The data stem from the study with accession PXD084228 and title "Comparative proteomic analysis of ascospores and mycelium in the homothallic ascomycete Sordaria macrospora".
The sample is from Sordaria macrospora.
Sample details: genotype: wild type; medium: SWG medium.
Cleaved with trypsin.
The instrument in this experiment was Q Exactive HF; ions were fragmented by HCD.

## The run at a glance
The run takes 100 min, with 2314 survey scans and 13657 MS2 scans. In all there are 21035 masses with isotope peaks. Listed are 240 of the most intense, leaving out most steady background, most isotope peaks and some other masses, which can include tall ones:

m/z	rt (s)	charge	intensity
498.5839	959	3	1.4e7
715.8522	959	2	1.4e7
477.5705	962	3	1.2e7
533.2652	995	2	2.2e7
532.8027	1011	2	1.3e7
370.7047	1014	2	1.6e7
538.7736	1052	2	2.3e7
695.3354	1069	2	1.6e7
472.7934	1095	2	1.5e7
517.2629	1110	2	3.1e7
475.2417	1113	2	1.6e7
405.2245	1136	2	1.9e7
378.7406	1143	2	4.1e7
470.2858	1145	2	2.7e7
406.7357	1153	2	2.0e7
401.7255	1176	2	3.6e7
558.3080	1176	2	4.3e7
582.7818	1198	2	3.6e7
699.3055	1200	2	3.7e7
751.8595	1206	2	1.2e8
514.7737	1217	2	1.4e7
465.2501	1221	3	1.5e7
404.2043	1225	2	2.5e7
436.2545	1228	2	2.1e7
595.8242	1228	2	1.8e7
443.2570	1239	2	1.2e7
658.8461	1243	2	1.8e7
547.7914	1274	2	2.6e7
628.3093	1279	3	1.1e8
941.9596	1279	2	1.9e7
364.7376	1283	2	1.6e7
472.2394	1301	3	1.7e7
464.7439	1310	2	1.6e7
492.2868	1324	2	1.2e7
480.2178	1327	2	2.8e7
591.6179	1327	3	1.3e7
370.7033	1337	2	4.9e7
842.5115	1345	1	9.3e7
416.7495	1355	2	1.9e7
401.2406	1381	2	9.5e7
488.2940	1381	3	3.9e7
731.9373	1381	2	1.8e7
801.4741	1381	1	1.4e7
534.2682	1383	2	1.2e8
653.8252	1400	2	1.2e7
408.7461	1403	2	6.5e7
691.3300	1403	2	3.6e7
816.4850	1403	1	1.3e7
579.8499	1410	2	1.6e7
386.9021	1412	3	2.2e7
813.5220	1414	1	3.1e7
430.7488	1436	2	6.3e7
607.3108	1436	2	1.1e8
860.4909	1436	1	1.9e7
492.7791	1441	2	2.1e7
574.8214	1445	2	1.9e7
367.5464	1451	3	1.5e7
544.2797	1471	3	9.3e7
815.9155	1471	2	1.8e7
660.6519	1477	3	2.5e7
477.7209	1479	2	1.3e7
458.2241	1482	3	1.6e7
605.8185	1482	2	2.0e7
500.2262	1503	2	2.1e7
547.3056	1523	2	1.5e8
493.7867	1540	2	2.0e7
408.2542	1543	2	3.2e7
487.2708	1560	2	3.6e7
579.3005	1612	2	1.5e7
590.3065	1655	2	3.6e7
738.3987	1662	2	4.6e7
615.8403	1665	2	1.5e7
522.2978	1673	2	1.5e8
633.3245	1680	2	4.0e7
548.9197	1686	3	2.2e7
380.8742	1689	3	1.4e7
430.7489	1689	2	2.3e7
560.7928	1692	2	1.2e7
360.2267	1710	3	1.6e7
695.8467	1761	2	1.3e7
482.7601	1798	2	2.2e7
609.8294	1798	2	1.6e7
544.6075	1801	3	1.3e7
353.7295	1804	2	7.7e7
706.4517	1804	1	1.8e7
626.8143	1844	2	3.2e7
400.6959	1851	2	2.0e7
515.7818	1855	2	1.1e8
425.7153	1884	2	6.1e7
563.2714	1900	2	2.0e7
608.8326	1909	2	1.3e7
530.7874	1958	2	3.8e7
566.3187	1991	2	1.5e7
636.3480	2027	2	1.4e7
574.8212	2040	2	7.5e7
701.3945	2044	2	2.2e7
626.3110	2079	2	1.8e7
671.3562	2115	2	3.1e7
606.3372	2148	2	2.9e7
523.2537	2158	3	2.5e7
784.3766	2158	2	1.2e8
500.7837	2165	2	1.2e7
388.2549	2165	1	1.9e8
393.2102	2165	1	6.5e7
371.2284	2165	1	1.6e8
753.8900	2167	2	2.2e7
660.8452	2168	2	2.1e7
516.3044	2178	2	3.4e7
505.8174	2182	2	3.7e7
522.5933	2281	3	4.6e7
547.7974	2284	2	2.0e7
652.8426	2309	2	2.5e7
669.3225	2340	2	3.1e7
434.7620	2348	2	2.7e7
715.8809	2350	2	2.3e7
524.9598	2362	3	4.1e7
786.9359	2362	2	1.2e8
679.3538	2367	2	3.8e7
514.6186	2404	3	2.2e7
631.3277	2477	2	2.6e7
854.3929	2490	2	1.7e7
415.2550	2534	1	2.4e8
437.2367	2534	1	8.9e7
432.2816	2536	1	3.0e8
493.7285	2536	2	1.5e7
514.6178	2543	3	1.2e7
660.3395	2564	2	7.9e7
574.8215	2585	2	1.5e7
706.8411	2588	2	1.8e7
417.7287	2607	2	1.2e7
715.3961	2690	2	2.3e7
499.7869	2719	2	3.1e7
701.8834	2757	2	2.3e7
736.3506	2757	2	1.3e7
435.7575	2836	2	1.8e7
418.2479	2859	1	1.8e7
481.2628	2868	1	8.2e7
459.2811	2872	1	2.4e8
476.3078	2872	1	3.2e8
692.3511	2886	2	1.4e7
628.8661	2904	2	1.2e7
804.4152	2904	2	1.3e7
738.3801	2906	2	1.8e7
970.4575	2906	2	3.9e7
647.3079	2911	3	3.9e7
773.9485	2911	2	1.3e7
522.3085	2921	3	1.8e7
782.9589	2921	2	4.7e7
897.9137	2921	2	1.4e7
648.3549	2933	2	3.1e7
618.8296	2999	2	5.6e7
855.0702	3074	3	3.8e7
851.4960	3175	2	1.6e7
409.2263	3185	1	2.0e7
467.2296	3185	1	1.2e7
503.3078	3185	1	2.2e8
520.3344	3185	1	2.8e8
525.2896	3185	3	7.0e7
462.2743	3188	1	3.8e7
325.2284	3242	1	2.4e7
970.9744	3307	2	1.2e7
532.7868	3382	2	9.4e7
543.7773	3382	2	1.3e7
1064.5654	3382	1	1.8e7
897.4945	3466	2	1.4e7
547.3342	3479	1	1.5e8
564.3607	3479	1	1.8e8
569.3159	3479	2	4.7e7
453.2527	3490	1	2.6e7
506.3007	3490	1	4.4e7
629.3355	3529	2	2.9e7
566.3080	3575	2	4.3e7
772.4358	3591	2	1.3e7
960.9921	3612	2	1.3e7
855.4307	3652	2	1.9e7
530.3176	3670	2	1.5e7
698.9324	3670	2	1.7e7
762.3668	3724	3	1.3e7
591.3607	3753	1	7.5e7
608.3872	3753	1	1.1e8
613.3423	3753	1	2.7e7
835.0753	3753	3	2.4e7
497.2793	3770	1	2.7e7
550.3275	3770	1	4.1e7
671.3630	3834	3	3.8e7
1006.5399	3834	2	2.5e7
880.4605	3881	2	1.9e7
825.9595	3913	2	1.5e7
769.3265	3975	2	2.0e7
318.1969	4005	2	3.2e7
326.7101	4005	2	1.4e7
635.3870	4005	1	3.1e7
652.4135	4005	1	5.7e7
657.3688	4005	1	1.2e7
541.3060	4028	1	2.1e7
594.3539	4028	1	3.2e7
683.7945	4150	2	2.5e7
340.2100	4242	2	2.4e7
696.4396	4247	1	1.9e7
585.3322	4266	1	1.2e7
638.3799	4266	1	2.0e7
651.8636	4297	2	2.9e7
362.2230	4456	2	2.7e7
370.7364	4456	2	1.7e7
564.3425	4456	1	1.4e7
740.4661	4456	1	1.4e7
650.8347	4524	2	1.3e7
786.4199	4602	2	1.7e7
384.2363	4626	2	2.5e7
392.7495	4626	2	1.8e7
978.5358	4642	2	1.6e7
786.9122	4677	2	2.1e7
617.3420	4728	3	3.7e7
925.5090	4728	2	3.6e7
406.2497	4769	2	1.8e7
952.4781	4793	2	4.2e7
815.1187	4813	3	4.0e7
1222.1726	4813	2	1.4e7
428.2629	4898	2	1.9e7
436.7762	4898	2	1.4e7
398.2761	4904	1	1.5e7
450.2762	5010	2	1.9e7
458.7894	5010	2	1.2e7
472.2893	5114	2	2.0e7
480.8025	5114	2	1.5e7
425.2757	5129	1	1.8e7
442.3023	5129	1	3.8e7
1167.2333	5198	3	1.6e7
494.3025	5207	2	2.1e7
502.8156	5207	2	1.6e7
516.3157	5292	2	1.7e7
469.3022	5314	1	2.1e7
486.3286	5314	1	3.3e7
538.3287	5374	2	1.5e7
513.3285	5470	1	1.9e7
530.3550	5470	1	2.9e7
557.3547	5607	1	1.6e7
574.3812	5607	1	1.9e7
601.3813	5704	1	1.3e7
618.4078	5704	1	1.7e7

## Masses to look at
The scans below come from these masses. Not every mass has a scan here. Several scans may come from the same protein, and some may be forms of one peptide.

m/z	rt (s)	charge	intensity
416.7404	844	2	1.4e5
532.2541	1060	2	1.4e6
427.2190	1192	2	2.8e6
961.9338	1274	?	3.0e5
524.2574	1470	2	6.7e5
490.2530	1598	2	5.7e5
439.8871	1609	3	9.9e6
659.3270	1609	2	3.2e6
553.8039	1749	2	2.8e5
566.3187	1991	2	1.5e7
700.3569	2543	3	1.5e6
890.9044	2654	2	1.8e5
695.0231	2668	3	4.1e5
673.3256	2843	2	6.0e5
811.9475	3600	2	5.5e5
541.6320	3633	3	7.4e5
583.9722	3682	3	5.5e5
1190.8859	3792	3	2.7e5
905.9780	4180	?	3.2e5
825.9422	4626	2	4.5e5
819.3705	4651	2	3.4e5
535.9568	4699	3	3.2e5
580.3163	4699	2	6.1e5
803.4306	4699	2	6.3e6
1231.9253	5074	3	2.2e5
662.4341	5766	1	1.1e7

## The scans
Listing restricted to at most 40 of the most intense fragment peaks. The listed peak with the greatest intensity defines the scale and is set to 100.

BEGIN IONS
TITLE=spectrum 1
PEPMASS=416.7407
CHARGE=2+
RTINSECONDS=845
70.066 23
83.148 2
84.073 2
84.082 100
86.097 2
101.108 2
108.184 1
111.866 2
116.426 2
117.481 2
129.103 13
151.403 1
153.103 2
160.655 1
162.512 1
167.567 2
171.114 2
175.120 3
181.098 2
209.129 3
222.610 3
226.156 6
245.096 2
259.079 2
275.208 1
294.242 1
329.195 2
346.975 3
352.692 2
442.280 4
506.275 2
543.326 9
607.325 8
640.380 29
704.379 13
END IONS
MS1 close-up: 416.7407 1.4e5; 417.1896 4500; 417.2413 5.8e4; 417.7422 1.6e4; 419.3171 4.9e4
Fragment matches: 70.066 = Imm-P; 84.082 = Imm-K-NH3; 86.097 = Imm-L/I; 101.108 = a1+; 175.120 = y1+; 209.129 = b2-NH3+; 226.156 = b2+; 329.195 = y3-CH4SO+; 352.692 = y6++; 442.280 = y4-CH4SO+; 506.275 = y4+; 543.326 = y5-CH4SO+; 607.325 = y5+; 640.380 = y6-CH4SO+; 704.379 = y6+
Proposed sequence: KPTLM(+15.99)AR
Estimated confidence: confident
From: Peptidase M20 dimerisation domain-containing protein (SMACR_06937, A0A8S8ZS56)

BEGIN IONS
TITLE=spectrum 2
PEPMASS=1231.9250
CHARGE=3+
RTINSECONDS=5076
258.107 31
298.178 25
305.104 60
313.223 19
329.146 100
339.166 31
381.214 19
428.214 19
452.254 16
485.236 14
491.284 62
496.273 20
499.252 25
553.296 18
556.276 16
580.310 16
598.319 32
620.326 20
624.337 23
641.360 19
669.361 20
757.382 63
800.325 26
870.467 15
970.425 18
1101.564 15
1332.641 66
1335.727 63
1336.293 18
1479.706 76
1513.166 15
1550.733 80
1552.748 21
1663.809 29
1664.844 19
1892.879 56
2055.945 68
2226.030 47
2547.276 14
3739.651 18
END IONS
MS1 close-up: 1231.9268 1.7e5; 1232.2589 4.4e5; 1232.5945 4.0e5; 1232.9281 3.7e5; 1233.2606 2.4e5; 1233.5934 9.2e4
Fragment matches: 258.107 = int(EQ); 298.178 = int(PVT); 329.146 = int(AEQ); 428.214 = int(AEQV); 491.284 = y5+; 499.252 = b5+; 580.310 = b6-H2O+; 598.319 = b6+; 620.326 = y6+; 641.360 = a7+; 669.361 = b7+; 757.382 = y7+; 870.467 = y8+; 1332.641 = y12+; 1479.706 = y13+; 1550.733 = y14+; 1663.809 = y15+; 1892.879 = y17+; 2055.945 = y18+
Proposed sequence: GIAEQVAPVTDEEEGLYNDIAFTMETLHESLGSK
Estimated confidence: probable
From: Peptidase M20 dimerisation domain-containing protein (SMACR_06937, A0A8S8ZS56)

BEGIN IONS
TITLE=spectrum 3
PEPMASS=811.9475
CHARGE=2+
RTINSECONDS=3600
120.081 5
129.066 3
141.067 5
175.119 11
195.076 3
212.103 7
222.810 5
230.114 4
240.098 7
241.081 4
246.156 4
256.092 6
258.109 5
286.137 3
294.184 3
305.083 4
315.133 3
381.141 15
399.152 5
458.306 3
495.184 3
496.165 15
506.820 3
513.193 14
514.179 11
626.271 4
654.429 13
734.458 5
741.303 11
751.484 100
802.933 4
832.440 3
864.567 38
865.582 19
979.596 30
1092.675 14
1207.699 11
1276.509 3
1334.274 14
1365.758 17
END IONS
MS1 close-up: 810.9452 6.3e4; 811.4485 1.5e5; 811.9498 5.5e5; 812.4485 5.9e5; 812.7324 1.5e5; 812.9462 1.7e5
Fragment matches: 175.119 = y1+; 230.114 = a2+; 240.098 = b2-H2O+; 241.081 = b2-NH3+; 246.156 = y2+; 258.109 = b2+; 294.184 = int(PPV); 315.133 = b3+; 399.152 = b4-NH3+; 458.306 = y4+; 513.193 = b5-H2O+; 514.179 = b5-NH3+; 626.271 = b6-H2O+; 654.429 = y6+; 734.458 = y7-NH3+; 741.303 = b7-H2O+; 751.484 = y7+; 802.933 = parent-H2O++; 864.567 = y8+; 979.596 = y9+; 1092.675 = y10+; 1207.699 = y11+; 1365.758 = y13+
Proposed sequence: QEGTDLDLPPVVLAR
Estimated confidence: confident
From: Peptidase M20 dimerisation domain-containing protein (SMACR_06937, A0A8S8ZS56)

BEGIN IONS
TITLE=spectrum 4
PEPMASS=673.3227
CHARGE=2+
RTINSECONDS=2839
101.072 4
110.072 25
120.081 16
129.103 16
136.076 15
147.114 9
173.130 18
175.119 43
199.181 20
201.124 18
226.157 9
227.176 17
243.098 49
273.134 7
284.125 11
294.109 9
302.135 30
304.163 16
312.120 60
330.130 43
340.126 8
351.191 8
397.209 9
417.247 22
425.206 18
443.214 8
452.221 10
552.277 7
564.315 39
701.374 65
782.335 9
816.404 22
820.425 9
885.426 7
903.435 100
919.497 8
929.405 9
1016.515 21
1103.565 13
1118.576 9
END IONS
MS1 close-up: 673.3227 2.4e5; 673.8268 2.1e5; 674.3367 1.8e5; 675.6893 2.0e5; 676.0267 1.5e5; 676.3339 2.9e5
Fragment matches: 110.072 = Imm-H; 120.081 = Imm-F; 173.130 = int(SL-CO); 175.119 = y1+; 201.124 = int(SL); 243.098 = b2+; 302.135 = a3+; 304.163 = y2+; 312.120 = b3-H2O+; 330.130 = b3+; 340.126 = int(SDH); 351.191 = y5++; 417.247 = y3+; 425.206 = b4-H2O+; 443.214 = b4+; 452.221 = y7++; 552.277 = y9++; 564.315 = y4+; 701.374 = y5+; 782.335 = b7+; 816.404 = y6+; 885.426 = y7-H2O+; 903.435 = y7+; 929.405 = b8+; 1016.515 = y8+
Proposed sequence: (+27.99)-VDSLSDHFIER
Estimated confidence: probable
From: Peptidase M20 dimerisation domain-containing protein (SMACR_06937, A0A8S8ZS56)

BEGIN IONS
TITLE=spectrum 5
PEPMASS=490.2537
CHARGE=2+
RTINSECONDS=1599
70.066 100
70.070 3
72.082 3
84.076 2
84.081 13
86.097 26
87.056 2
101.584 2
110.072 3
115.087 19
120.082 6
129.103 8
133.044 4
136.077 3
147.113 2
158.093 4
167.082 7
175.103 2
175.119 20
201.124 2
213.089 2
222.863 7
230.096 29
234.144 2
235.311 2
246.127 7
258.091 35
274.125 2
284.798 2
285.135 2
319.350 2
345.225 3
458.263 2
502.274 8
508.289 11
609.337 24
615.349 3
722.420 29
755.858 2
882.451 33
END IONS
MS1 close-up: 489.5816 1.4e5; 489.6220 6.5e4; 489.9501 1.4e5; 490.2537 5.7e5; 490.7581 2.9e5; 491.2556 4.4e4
Fragment matches: 70.066 = Imm-P; 86.097 = Imm-L/I; 133.044 = Imm-C(cam); 136.077 = Imm-Y; 158.093 = y1-NH3+; 175.119 = y1+; 230.096 = a2+; 258.091 = b2+; 345.225 = y3+; 508.289 = y4+; 609.337 = y5+; 722.420 = y6+; 882.451 = y7+
Proposed sequence: PC(+57.02)LTYGLR
Estimated confidence: confident
From: Peptidase M20 dimerisation domain-containing protein (SMACR_06937, A0A8S8ZS56)

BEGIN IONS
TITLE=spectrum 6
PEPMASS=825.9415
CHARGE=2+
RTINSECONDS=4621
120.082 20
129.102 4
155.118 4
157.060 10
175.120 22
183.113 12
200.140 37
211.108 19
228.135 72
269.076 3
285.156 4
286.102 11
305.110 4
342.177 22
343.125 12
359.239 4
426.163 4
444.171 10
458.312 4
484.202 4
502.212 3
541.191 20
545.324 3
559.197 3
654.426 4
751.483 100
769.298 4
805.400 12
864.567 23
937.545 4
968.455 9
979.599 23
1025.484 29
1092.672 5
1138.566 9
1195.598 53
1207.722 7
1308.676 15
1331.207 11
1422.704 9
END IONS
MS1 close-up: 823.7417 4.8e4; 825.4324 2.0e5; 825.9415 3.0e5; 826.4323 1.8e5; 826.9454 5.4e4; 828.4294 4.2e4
Compared with scan 3, the neutral mass is about 27.99 Da heavier. Shared peaks include that scan's y1+, y4+, y6+, y7+, y8+, y9+, y10+ and y11+. Moved by the same mass: scan 3's b2+ to 286.102, b3+ to 343.125.
Fragment matches: 157.060 = b1+; 175.120 = y1+; 269.076 = b2-NH3+; 286.102 = b2+; 343.125 = b3+; 359.239 = y3+; 426.163 = b4-H2O+; 444.171 = b4+; 458.312 = y4+; 541.191 = b5-H2O+; 559.197 = b5+; 654.426 = y6+; 751.483 = y7+; 769.298 = b7-H2O+; 864.567 = y8+; 979.599 = y9+; 1092.672 = y10+; 1207.722 = y11+
Proposed sequence: (+27.99)-QEGTDLDLPPVVLAR
Estimated confidence: probable
From: Peptidase M20 dimerisation domain-containing protein (SMACR_06937, A0A8S8ZS56)

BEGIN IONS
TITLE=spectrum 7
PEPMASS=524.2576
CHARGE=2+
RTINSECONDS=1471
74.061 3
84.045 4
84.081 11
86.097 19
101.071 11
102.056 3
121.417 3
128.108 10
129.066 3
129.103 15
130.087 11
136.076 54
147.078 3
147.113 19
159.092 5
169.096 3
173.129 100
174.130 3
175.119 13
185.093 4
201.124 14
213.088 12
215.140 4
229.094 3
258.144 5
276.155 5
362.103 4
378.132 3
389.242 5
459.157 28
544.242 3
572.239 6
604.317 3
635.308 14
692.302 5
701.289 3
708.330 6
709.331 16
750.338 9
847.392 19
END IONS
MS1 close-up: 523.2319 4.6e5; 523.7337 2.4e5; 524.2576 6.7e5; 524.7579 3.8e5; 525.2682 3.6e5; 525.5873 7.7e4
Fragment matches: 74.061 = a1+; 84.045 = Imm-E-H2O; 84.081 = Imm-K-NH3; 86.097 = Imm-L/I; 102.056 = Imm-E; 129.103 = y1-H2O+; 130.087 = y1-NH3+; 147.113 = y1+; 173.129 = a2+; 174.130 = a2+ M+1; 185.093 = int(PD-CO); 201.124 = b2+; 213.088 = int(PD); 258.144 = y2-H2O+; 276.155 = y2+; 362.103 = int(DMD); 389.242 = y3+; 459.157 = int(PDMD); 544.242 = b5+; 572.239 = int(PDMDI); 635.308 = y5+; 750.338 = y6+; 847.392 = y7+
Proposed sequence: TVPDMDIEK
Estimated confidence: confident
From: Peptidase M20 dimerisation domain-containing protein (SMACR_06937, A0A8S8ZS56)

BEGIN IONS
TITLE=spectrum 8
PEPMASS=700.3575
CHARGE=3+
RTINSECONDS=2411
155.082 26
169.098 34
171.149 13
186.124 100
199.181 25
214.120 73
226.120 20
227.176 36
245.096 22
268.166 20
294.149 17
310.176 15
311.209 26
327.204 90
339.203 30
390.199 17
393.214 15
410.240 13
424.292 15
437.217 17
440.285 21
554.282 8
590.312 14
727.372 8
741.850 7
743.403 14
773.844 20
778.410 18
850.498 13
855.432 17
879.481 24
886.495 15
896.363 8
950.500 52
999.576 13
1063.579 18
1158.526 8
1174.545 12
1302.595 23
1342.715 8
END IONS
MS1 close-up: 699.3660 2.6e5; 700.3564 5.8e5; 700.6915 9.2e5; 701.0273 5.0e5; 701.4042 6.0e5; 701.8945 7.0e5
Fragment matches: 186.124 = a2+; 199.181 = int(LL-CO); 214.120 = b2+; 227.176 = int(LL); 245.096 = int(PM(+15.99)); 310.176 = b3-NH3+; 327.204 = b3+; 390.199 = y3+; 440.285 = b4+; 590.312 = y5+; 727.372 = y6+; 741.850 = y15-CH4SO++; 773.844 = y15++; 855.432 = y8+; 1158.526 = y11+; 1302.595 = y13+
Proposed sequence: NVLLLPM(+15.99)GSSTDGAHSINEK
Estimated confidence: confident
From: Peptidase M20 dimerisation domain-containing protein (SMACR_06937, A0A8S8ZS56)

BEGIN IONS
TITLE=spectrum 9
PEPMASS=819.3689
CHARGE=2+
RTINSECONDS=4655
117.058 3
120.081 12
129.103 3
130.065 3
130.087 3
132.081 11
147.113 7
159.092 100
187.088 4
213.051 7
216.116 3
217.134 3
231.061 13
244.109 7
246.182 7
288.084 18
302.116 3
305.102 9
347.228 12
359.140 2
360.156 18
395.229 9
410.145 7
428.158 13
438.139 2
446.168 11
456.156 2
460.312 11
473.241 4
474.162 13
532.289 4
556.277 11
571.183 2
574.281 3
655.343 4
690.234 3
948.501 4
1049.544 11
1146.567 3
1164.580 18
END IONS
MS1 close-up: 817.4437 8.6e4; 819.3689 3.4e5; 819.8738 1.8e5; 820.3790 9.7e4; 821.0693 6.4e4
Fragment matches: 120.081 = Imm-F; 129.103 = y1-H2O+; 130.087 = y1-NH3+; 147.113 = y1+; 159.092 = Imm-W; 213.051 = b2-H2O+; 231.061 = b2+; 244.109 = int(GW); 246.182 = y2+; 288.084 = b3+; 302.116 = int(WD); 347.228 = y3+; 360.156 = int(PFD); 446.168 = a4+; 456.156 = b4-H2O+; 460.312 = y4+; 473.241 = int(PFDL); 474.162 = b4+; 571.183 = b5-H2O+; 574.281 = y10-NH3++; 690.234 = b6+; 948.501 = y8+; 1049.544 = y9+; 1146.567 = y10-H2O+; 1164.580 = y10+
Proposed sequence: (+27.99)-SDGWDTEPFDLTVK
Estimated confidence: likely
Close rivals: S(+27.99)DGWDTEPFDLTVK [unlikely]
Positional isomers that this scan does not fully resolve.
From: Peptidase M20 dimerisation domain-containing protein (SMACR_06937, A0A8S8ZS56)

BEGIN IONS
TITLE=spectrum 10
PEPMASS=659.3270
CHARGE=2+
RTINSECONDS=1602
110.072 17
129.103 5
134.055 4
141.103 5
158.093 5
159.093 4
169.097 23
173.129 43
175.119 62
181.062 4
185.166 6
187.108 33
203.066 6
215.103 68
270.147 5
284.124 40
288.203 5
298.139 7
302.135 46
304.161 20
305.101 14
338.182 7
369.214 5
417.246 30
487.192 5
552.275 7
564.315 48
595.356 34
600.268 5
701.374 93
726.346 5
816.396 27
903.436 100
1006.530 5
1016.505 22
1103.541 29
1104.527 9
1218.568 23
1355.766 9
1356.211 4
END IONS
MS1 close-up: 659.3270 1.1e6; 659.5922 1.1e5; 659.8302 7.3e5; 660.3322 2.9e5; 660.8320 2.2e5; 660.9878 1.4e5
Compared with scan 4, the neutral mass is about 27.99 Da lighter. Shared peaks include that scan's y2+, y3+, y4+, y5+, y6+, y7+, y8+ and y9++. Shifted by that mass: scan 4's b2+ to 215.103, b3+ to 302.135.
Fragment matches: 110.072 = Imm-H; 158.093 = y1-NH3+; 175.119 = y1+; 187.108 = a2+; 203.066 = int(DS); 215.103 = b2+; 284.124 = b3-H2O+; 302.135 = b3+; 304.161 = y2+; 417.246 = y3+; 487.192 = int(SDHF); 552.275 = y9++; 564.315 = y4+; 701.374 = y5+; 816.396 = y6+; 903.436 = y7+; 1016.505 = y8+; 1103.541 = y9+; 1218.568 = y10+
Proposed sequence: VDSLSDHFIER
Estimated confidence: confident
From: Peptidase M20 dimerisation domain-containing protein (SMACR_06937, A0A8S8ZS56)

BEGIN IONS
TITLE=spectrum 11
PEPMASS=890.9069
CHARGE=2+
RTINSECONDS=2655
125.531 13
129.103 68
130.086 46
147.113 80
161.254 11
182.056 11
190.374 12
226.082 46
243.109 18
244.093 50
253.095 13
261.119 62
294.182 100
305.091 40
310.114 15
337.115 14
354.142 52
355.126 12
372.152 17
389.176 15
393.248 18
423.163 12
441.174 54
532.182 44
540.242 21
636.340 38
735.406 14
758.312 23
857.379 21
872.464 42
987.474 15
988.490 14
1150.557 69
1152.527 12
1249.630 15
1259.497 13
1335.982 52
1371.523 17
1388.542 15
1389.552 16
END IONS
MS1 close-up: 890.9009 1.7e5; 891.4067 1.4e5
Fragment matches: 129.103 = y1-H2O+; 130.086 = y1-NH3+; 147.113 = y1+; 226.082 = b2-H2O+; 243.109 = int(NQ); 244.093 = b2+; 253.095 = int(DH); 294.182 = y2+; 354.142 = b3-H2O+; 355.126 = b3-NH3+; 372.152 = b3+; 393.248 = y3+; 532.182 = b4+; 636.340 = y5+; 735.406 = y6+; 872.464 = y7+; 1150.557 = y9+; 1249.630 = y10+; 1259.497 = b10+; 1371.523 = b11-NH3+; 1388.542 = b11+; 1389.552 = b11+ M+1
Proposed sequence: (+27.99)-TNQC(+57.02)VYDHVNEVFK
Estimated confidence: probable
From: Peptidase M20 dimerisation domain-containing protein (SMACR_06937, A0A8S8ZS56)

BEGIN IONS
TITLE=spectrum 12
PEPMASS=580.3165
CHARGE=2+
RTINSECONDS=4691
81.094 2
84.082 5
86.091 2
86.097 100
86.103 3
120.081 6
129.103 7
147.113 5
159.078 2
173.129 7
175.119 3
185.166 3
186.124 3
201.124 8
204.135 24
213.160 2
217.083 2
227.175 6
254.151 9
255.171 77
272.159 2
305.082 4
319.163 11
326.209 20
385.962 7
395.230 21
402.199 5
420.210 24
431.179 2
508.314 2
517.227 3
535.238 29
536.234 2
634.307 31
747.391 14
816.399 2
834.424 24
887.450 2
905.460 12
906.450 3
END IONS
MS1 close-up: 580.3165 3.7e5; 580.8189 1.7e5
Fragment matches: 84.082 = Imm-K-NH3; 86.097 = Imm-L/I; 129.103 = y1-H2O+; 147.113 = y1+; 159.078 = int(AS); 173.129 = int(SL-CO); 185.166 = int(LV-CO); 186.124 = y2-H2O+; 201.124 = int(SL); 204.135 = y2+; 213.160 = int(LV); 217.083 = int(DT); 227.175 = a2+; 254.151 = int(LAS-H2O); 255.171 = b2+; 272.159 = int(LAS); 319.163 = y3+; 326.209 = b3+; 395.230 = b4-H2O+; 402.199 = y4-H2O+; 420.210 = y4+; 431.179 = int(VDTD); 508.314 = b5-H2O+; 517.227 = y5-H2O+; 535.238 = y5+; 634.307 = y6+; 747.391 = y7+; 834.424 = y8+; 887.450 = y9-H2O+; 905.460 = y9+
Proposed sequence: (+27.99)-ILASLVDTDGK
Estimated confidence: probable
From: Peptidase M20 dimerisation domain-containing protein (SMACR_06937, A0A8S8ZS56)

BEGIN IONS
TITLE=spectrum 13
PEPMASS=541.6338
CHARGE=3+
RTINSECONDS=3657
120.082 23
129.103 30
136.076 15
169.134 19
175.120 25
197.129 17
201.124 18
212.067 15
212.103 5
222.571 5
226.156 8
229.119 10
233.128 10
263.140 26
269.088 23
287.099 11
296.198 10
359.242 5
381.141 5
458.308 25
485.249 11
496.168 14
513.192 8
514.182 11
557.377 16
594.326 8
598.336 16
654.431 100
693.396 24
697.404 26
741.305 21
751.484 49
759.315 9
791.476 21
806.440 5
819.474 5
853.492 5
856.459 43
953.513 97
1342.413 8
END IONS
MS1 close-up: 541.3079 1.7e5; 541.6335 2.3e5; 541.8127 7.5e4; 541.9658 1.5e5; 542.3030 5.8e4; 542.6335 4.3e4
Same neutral mass as scan 3, at another charge. Shared peaks include that scan's y1+, y4+, y6+ and y7+.
Fragment matches: 175.120 = y1+; 296.198 = int(PVV); 359.242 = y3+; 458.308 = y4+; 513.192 = b5-H2O+; 514.182 = b5-NH3+; 557.377 = y5+; 654.431 = y6+; 741.305 = b7-H2O+; 751.484 = y7+; 759.315 = b7+
Proposed sequence: QEGTDLDLPPVVLAR
Estimated confidence: confident
From: Peptidase M20 dimerisation domain-containing protein (SMACR_06937, A0A8S8ZS56)

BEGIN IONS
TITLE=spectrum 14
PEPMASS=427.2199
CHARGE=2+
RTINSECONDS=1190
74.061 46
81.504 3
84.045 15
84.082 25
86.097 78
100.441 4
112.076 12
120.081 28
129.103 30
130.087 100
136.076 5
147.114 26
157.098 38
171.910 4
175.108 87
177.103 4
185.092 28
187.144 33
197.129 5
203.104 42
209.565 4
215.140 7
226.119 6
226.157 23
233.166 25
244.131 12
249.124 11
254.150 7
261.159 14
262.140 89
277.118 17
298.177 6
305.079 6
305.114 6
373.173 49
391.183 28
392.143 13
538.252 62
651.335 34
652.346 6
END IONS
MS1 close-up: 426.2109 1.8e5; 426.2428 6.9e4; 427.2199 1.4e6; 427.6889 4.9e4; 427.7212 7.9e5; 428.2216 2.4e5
Fragment matches: 74.061 = a1+; 84.045 = Imm-E-H2O; 84.082 = Imm-K-NH3; 86.097 = Imm-L/I; 120.081 = Imm-F; 129.103 = y1-H2O+; 130.087 = y1-NH3+; 147.114 = y1+; 175.108 = a2+; 185.092 = b2-H2O+; 187.144 = int(TI-CO); 197.129 = int(TI-H2O); 203.104 = b2+; 215.140 = int(TI); 233.166 = int(IF-CO); 244.131 = y2-H2O+; 249.124 = int(FE-CO); 261.159 = int(IF); 262.140 = y2+; 277.118 = int(FE); 298.177 = b3-H2O+; 373.173 = y3-H2O+; 391.183 = y3+; 392.143 = int(FED); 538.252 = y4+; 651.335 = y5+
Proposed sequence: TTIFEDK
Estimated confidence: confident
From: Peptidase M20 dimerisation domain-containing protein (SMACR_06937, A0A8S8ZS56)

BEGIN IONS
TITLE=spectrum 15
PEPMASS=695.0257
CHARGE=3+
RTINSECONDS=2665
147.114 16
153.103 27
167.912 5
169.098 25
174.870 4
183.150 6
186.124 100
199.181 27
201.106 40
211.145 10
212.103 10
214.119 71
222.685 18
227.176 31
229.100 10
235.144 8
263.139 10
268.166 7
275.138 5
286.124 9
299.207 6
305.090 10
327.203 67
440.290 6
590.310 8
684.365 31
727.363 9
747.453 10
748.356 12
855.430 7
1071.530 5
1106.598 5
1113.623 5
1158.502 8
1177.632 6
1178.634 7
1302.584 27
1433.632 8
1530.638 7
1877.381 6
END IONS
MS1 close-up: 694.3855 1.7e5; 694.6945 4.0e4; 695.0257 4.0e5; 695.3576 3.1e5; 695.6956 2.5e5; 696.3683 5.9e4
Against scan 8, the neutral mass is about 16.00 Da lighter. Shared peaks include that scan's b2+, b3+, b4+, y5+, y6+, y8+ and y13+.
Fragment matches: 147.114 = y1+; 183.150 = int(LP-CO); 186.124 = a2+; 199.181 = int(LL-CO); 201.106 = int(PM-CO); 211.145 = int(LP); 214.119 = b2+; 227.176 = int(LL); 229.100 = int(PM); 286.124 = int(PMG); 299.207 = a3+; 327.203 = b3+; 440.290 = b4+; 590.310 = y5+; 727.363 = y6+; 855.430 = y8+; 1302.584 = y13+; 1433.632 = y14+
Proposed sequence: NVLLLPMGSSTDGAHSINEK
Estimated confidence: probable
From: Peptidase M20 dimerisation domain-containing protein (SMACR_06937, A0A8S8ZS56)

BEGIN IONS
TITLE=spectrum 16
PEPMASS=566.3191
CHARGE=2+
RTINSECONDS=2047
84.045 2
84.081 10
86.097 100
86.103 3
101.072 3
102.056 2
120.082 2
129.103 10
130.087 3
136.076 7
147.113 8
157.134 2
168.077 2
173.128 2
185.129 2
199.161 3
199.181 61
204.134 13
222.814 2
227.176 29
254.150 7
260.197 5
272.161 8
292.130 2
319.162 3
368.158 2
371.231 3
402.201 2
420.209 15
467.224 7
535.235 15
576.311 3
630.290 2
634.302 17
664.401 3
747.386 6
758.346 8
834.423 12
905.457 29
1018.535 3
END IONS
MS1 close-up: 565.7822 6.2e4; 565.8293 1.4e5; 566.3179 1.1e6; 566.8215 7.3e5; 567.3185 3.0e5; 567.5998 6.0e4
Compared with scan 12, this peptide measures about 27.99 Da lighter. The peaks in common include that scan's y2+, y3+, y4+, y5+, y6+, y7+, y8+ and y9+. Shifted by that mass: that scan's b2+ to 227.176.
Fragment matches: 84.081 = Imm-K-NH3; 86.097 = Imm-L/I; 129.103 = y1-H2O+; 130.087 = y1-NH3+; 147.113 = y1+; 157.134 = int(LA-CO); 185.129 = int(LA); 199.181 = a2+; 204.134 = y2+; 227.176 = b2+; 254.150 = int(LAS-H2O); 272.161 = int(LAS); 319.162 = y3+; 371.231 = int(ASLV); 402.201 = y4-H2O+; 420.209 = y4+; 535.235 = y5+; 634.302 = y6+; 747.386 = y7+; 834.423 = y8+; 905.457 = y9+; 1018.535 = y10+
Proposed sequence: ILASLVDTDGK
Estimated confidence: confident
From: Peptidase M20 dimerisation domain-containing protein (SMACR_06937, A0A8S8ZS56)

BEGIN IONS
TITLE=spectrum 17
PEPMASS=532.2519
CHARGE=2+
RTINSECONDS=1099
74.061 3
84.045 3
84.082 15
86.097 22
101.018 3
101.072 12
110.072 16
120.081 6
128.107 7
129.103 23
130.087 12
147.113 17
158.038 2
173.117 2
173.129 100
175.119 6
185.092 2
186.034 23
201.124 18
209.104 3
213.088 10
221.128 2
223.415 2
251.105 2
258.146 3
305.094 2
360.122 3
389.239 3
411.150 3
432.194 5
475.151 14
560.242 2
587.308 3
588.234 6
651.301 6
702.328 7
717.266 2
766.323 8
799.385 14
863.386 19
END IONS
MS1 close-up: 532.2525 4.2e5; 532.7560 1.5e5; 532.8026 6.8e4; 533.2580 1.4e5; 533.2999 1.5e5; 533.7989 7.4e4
Relative to scan 7, the neutral mass is about 15.99 Da heavier. Shared peaks include scan 7's b2+, y1+ and y3+. Shifted by that mass: scan 7's b5+ to 560.242, y5+ to 651.301, y6+ to 766.323, y7+ to 863.386.
Fragment matches: 74.061 = a1+; 84.045 = Imm-E-H2O; 84.082 = Imm-K-NH3; 86.097 = Imm-L/I; 129.103 = y1-H2O+; 130.087 = y1-NH3+; 147.113 = y1+; 173.129 = a2+; 185.092 = int(PD-CO); 201.124 = b2+; 213.088 = int(PD); 258.146 = y2-H2O+; 360.122 = int(PDM(+15.99)); 389.239 = y3+; 432.194 = y7++; 475.151 = int(PDM(+15.99)D); 560.242 = b5+; 587.308 = y5-CH4SO+; 588.234 = int(PDM(+15.99)DI); 651.301 = y5+; 702.328 = y6-CH4SO+; 766.323 = y6+; 799.385 = y7-CH4SO+; 863.386 = y7+
Proposed sequence: TVPDM(+15.99)DIEK
Estimated confidence: confident
From: Peptidase M20 dimerisation domain-containing protein (SMACR_06937, A0A8S8ZS56)

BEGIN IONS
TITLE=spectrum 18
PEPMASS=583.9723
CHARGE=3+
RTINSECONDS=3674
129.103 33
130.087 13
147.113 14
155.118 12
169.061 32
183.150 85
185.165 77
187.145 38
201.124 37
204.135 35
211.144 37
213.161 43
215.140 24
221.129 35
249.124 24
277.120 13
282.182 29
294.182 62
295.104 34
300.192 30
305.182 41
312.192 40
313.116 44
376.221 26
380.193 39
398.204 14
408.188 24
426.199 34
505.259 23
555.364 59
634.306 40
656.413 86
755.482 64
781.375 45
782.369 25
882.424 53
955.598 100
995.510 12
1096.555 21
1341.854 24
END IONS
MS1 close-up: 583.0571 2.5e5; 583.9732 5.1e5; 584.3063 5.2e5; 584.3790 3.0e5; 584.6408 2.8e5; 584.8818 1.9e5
Fragment matches: 129.103 = y1-H2O+; 130.087 = y1-NH3+; 147.113 = y1+; 169.061 = b2-H2O+; 204.135 = y2+; 294.182 = int(PIT-H2O); 305.182 = y3+; 312.192 = int(PIT); 313.116 = b4-H2O+; 376.221 = y4+; 426.199 = b5-H2O+; 505.259 = y5+; 634.306 = y6+; 781.375 = y7+; 882.424 = y8+; 995.510 = y9+; 1096.555 = y10+
Proposed sequence: EGGSIPITLTFEEATGK
Estimated confidence: confident
From: Peptidase M20 dimerisation domain-containing protein (SMACR_06937, A0A8S8ZS56)

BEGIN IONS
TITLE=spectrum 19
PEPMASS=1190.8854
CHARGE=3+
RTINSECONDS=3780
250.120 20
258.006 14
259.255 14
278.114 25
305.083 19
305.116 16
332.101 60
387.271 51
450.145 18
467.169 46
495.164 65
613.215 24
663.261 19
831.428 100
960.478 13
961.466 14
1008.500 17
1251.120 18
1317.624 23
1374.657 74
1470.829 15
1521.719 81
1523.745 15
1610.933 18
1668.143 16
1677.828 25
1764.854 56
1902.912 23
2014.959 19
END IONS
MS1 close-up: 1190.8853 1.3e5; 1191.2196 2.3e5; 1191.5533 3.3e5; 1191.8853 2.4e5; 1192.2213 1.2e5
Fragment matches: 278.114 = int(NY); 332.101 = b3+; 387.271 = y3+; 467.169 = a4+; 495.164 = b4+; 831.428 = y7+; 960.478 = y8+; 1317.624 = y12+; 1374.657 = y13+; 1521.719 = y14+; 1677.828 = y16+; 1764.854 = y17+
Proposed sequence: GC(+57.02)NYYSVEVSGPGADLHSGVFGGTAQEPMTDLVR
Estimated confidence: probable
From: Peptidase M20 dimerisation domain-containing protein (SMACR_06937, A0A8S8ZS56)

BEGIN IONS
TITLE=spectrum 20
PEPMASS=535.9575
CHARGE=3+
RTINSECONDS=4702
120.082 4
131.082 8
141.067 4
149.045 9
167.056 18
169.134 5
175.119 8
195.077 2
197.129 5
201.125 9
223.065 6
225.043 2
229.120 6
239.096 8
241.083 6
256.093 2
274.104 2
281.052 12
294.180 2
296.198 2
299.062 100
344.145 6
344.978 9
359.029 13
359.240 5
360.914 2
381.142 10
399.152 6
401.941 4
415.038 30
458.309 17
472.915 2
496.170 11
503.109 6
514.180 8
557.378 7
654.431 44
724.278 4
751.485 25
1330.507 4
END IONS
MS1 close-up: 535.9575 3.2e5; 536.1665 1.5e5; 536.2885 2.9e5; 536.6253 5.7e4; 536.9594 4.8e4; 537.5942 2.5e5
Compared with scan 13, this peptide measures about 17.03 Da lighter. Shared peaks include scan 13's y1+, y3+, y4+, y5+, y6+ and y7+.
Fragment matches: 175.119 = y1+; 241.083 = b2+; 256.093 = int(GTD-H2O); 274.104 = int(GTD); 294.180 = int(PPV); 296.198 = int(PVV); 344.145 = int(DLD); 359.240 = y3+; 381.142 = b4-H2O+; 399.152 = b4+; 458.309 = y4+; 496.170 = b5-H2O+; 514.180 = b5+; 557.378 = y5+; 654.431 = y6+; 724.278 = b7-H2O+; 751.485 = y7+
Proposed sequence: (-17.03)-QEGTDLDLPPVVLAR
Estimated confidence: confident
From: Peptidase M20 dimerisation domain-containing protein (SMACR_06937, A0A8S8ZS56)

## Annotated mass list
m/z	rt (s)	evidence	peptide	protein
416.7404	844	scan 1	KPTLM(+15.99)AR	Peptidase M20 dimerisation domain-containing protein (A0A8S8ZS56)
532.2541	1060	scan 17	TVPDM(+15.99)DIEK	Peptidase M20 dimerisation domain-containing protein (A0A8S8ZS56)
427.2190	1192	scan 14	TTIFEDK	Peptidase M20 dimerisation domain-containing protein (A0A8S8ZS56)
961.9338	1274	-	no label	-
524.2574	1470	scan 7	TVPDMDIEK	Peptidase M20 dimerisation domain-containing protein (A0A8S8ZS56)
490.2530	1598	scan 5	PC(+57.02)LTYGLR	Peptidase M20 dimerisation domain-containing protein (A0A8S8ZS56)
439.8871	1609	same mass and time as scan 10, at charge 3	VDSLSDHFIER	Peptidase M20 dimerisation domain-containing protein (A0A8S8ZS56)
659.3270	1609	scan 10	VDSLSDHFIER	Peptidase M20 dimerisation domain-containing protein (A0A8S8ZS56)
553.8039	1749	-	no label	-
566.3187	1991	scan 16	ILASLVDTDGK	Peptidase M20 dimerisation domain-containing protein (A0A8S8ZS56)
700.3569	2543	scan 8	NVLLLPM(+15.99)GSSTDGAHSINEK	Peptidase M20 dimerisation domain-containing protein (A0A8S8ZS56)
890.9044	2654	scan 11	(+27.99)-TNQC(+57.02)VYDHVNEVFK	Peptidase M20 dimerisation domain-containing protein (A0A8S8ZS56)
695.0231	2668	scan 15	NVLLLPMGSSTDGAHSINEK	Peptidase M20 dimerisation domain-containing protein (A0A8S8ZS56)
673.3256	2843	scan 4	(+27.99)-VDSLSDHFIER	Peptidase M20 dimerisation domain-containing protein (A0A8S8ZS56)
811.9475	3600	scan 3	QEGTDLDLPPVVLAR	Peptidase M20 dimerisation domain-containing protein (A0A8S8ZS56)
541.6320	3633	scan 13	QEGTDLDLPPVVLAR	Peptidase M20 dimerisation domain-containing protein (A0A8S8ZS56)
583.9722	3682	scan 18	EGGSIPITLTFEEATGK	Peptidase M20 dimerisation domain-containing protein (A0A8S8ZS56)
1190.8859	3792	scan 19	GC(+57.02)NYYSVEVSGPGADLHSGVFGGTAQEPMTDLVR	Peptidase M20 dimerisation domain-containing protein (A0A8S8ZS56)
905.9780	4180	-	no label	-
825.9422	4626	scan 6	(+27.99)-QEGTDLDLPPVVLAR	Peptidase M20 dimerisation domain-containing protein (A0A8S8ZS56)
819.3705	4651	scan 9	(+27.99)-SDGWDTEPFDLTVK (site uncertain)	Peptidase M20 dimerisation domain-containing protein (A0A8S8ZS56)
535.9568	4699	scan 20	(-17.03)-QEGTDLDLPPVVLAR	Peptidase M20 dimerisation domain-containing protein (A0A8S8ZS56)
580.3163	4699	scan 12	(+27.99)-ILASLVDTDGK	Peptidase M20 dimerisation domain-containing protein (A0A8S8ZS56)
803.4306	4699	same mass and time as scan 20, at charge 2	(-17.03)-QEGTDLDLPPVVLAR	Peptidase M20 dimerisation domain-containing protein (A0A8S8ZS56)
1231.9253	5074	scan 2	GIAEQVAPVTDEEEGLYNDIAFTMETLHESLGSK	Peptidase M20 dimerisation domain-containing protein (A0A8S8ZS56)
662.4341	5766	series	likely a PEG-type polymer or detergent, one of a series 44.026 Da apart in neutral mass	-

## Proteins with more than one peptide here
- Scans 1, 2, 3, 4, 5, 6, 7, 8, 9, 10, 11, 12, 13, 14, 15, 16, 17, 18, 19 and 20: 13 peptides of Peptidase M20 dimerisation domain-containing protein (SMACR_06937, A0A8S8ZS56). These scans cover residues 69-79, 125-139, 163-176, 260-312, 317-364, 400-422 and 470-506 of its 533 residues.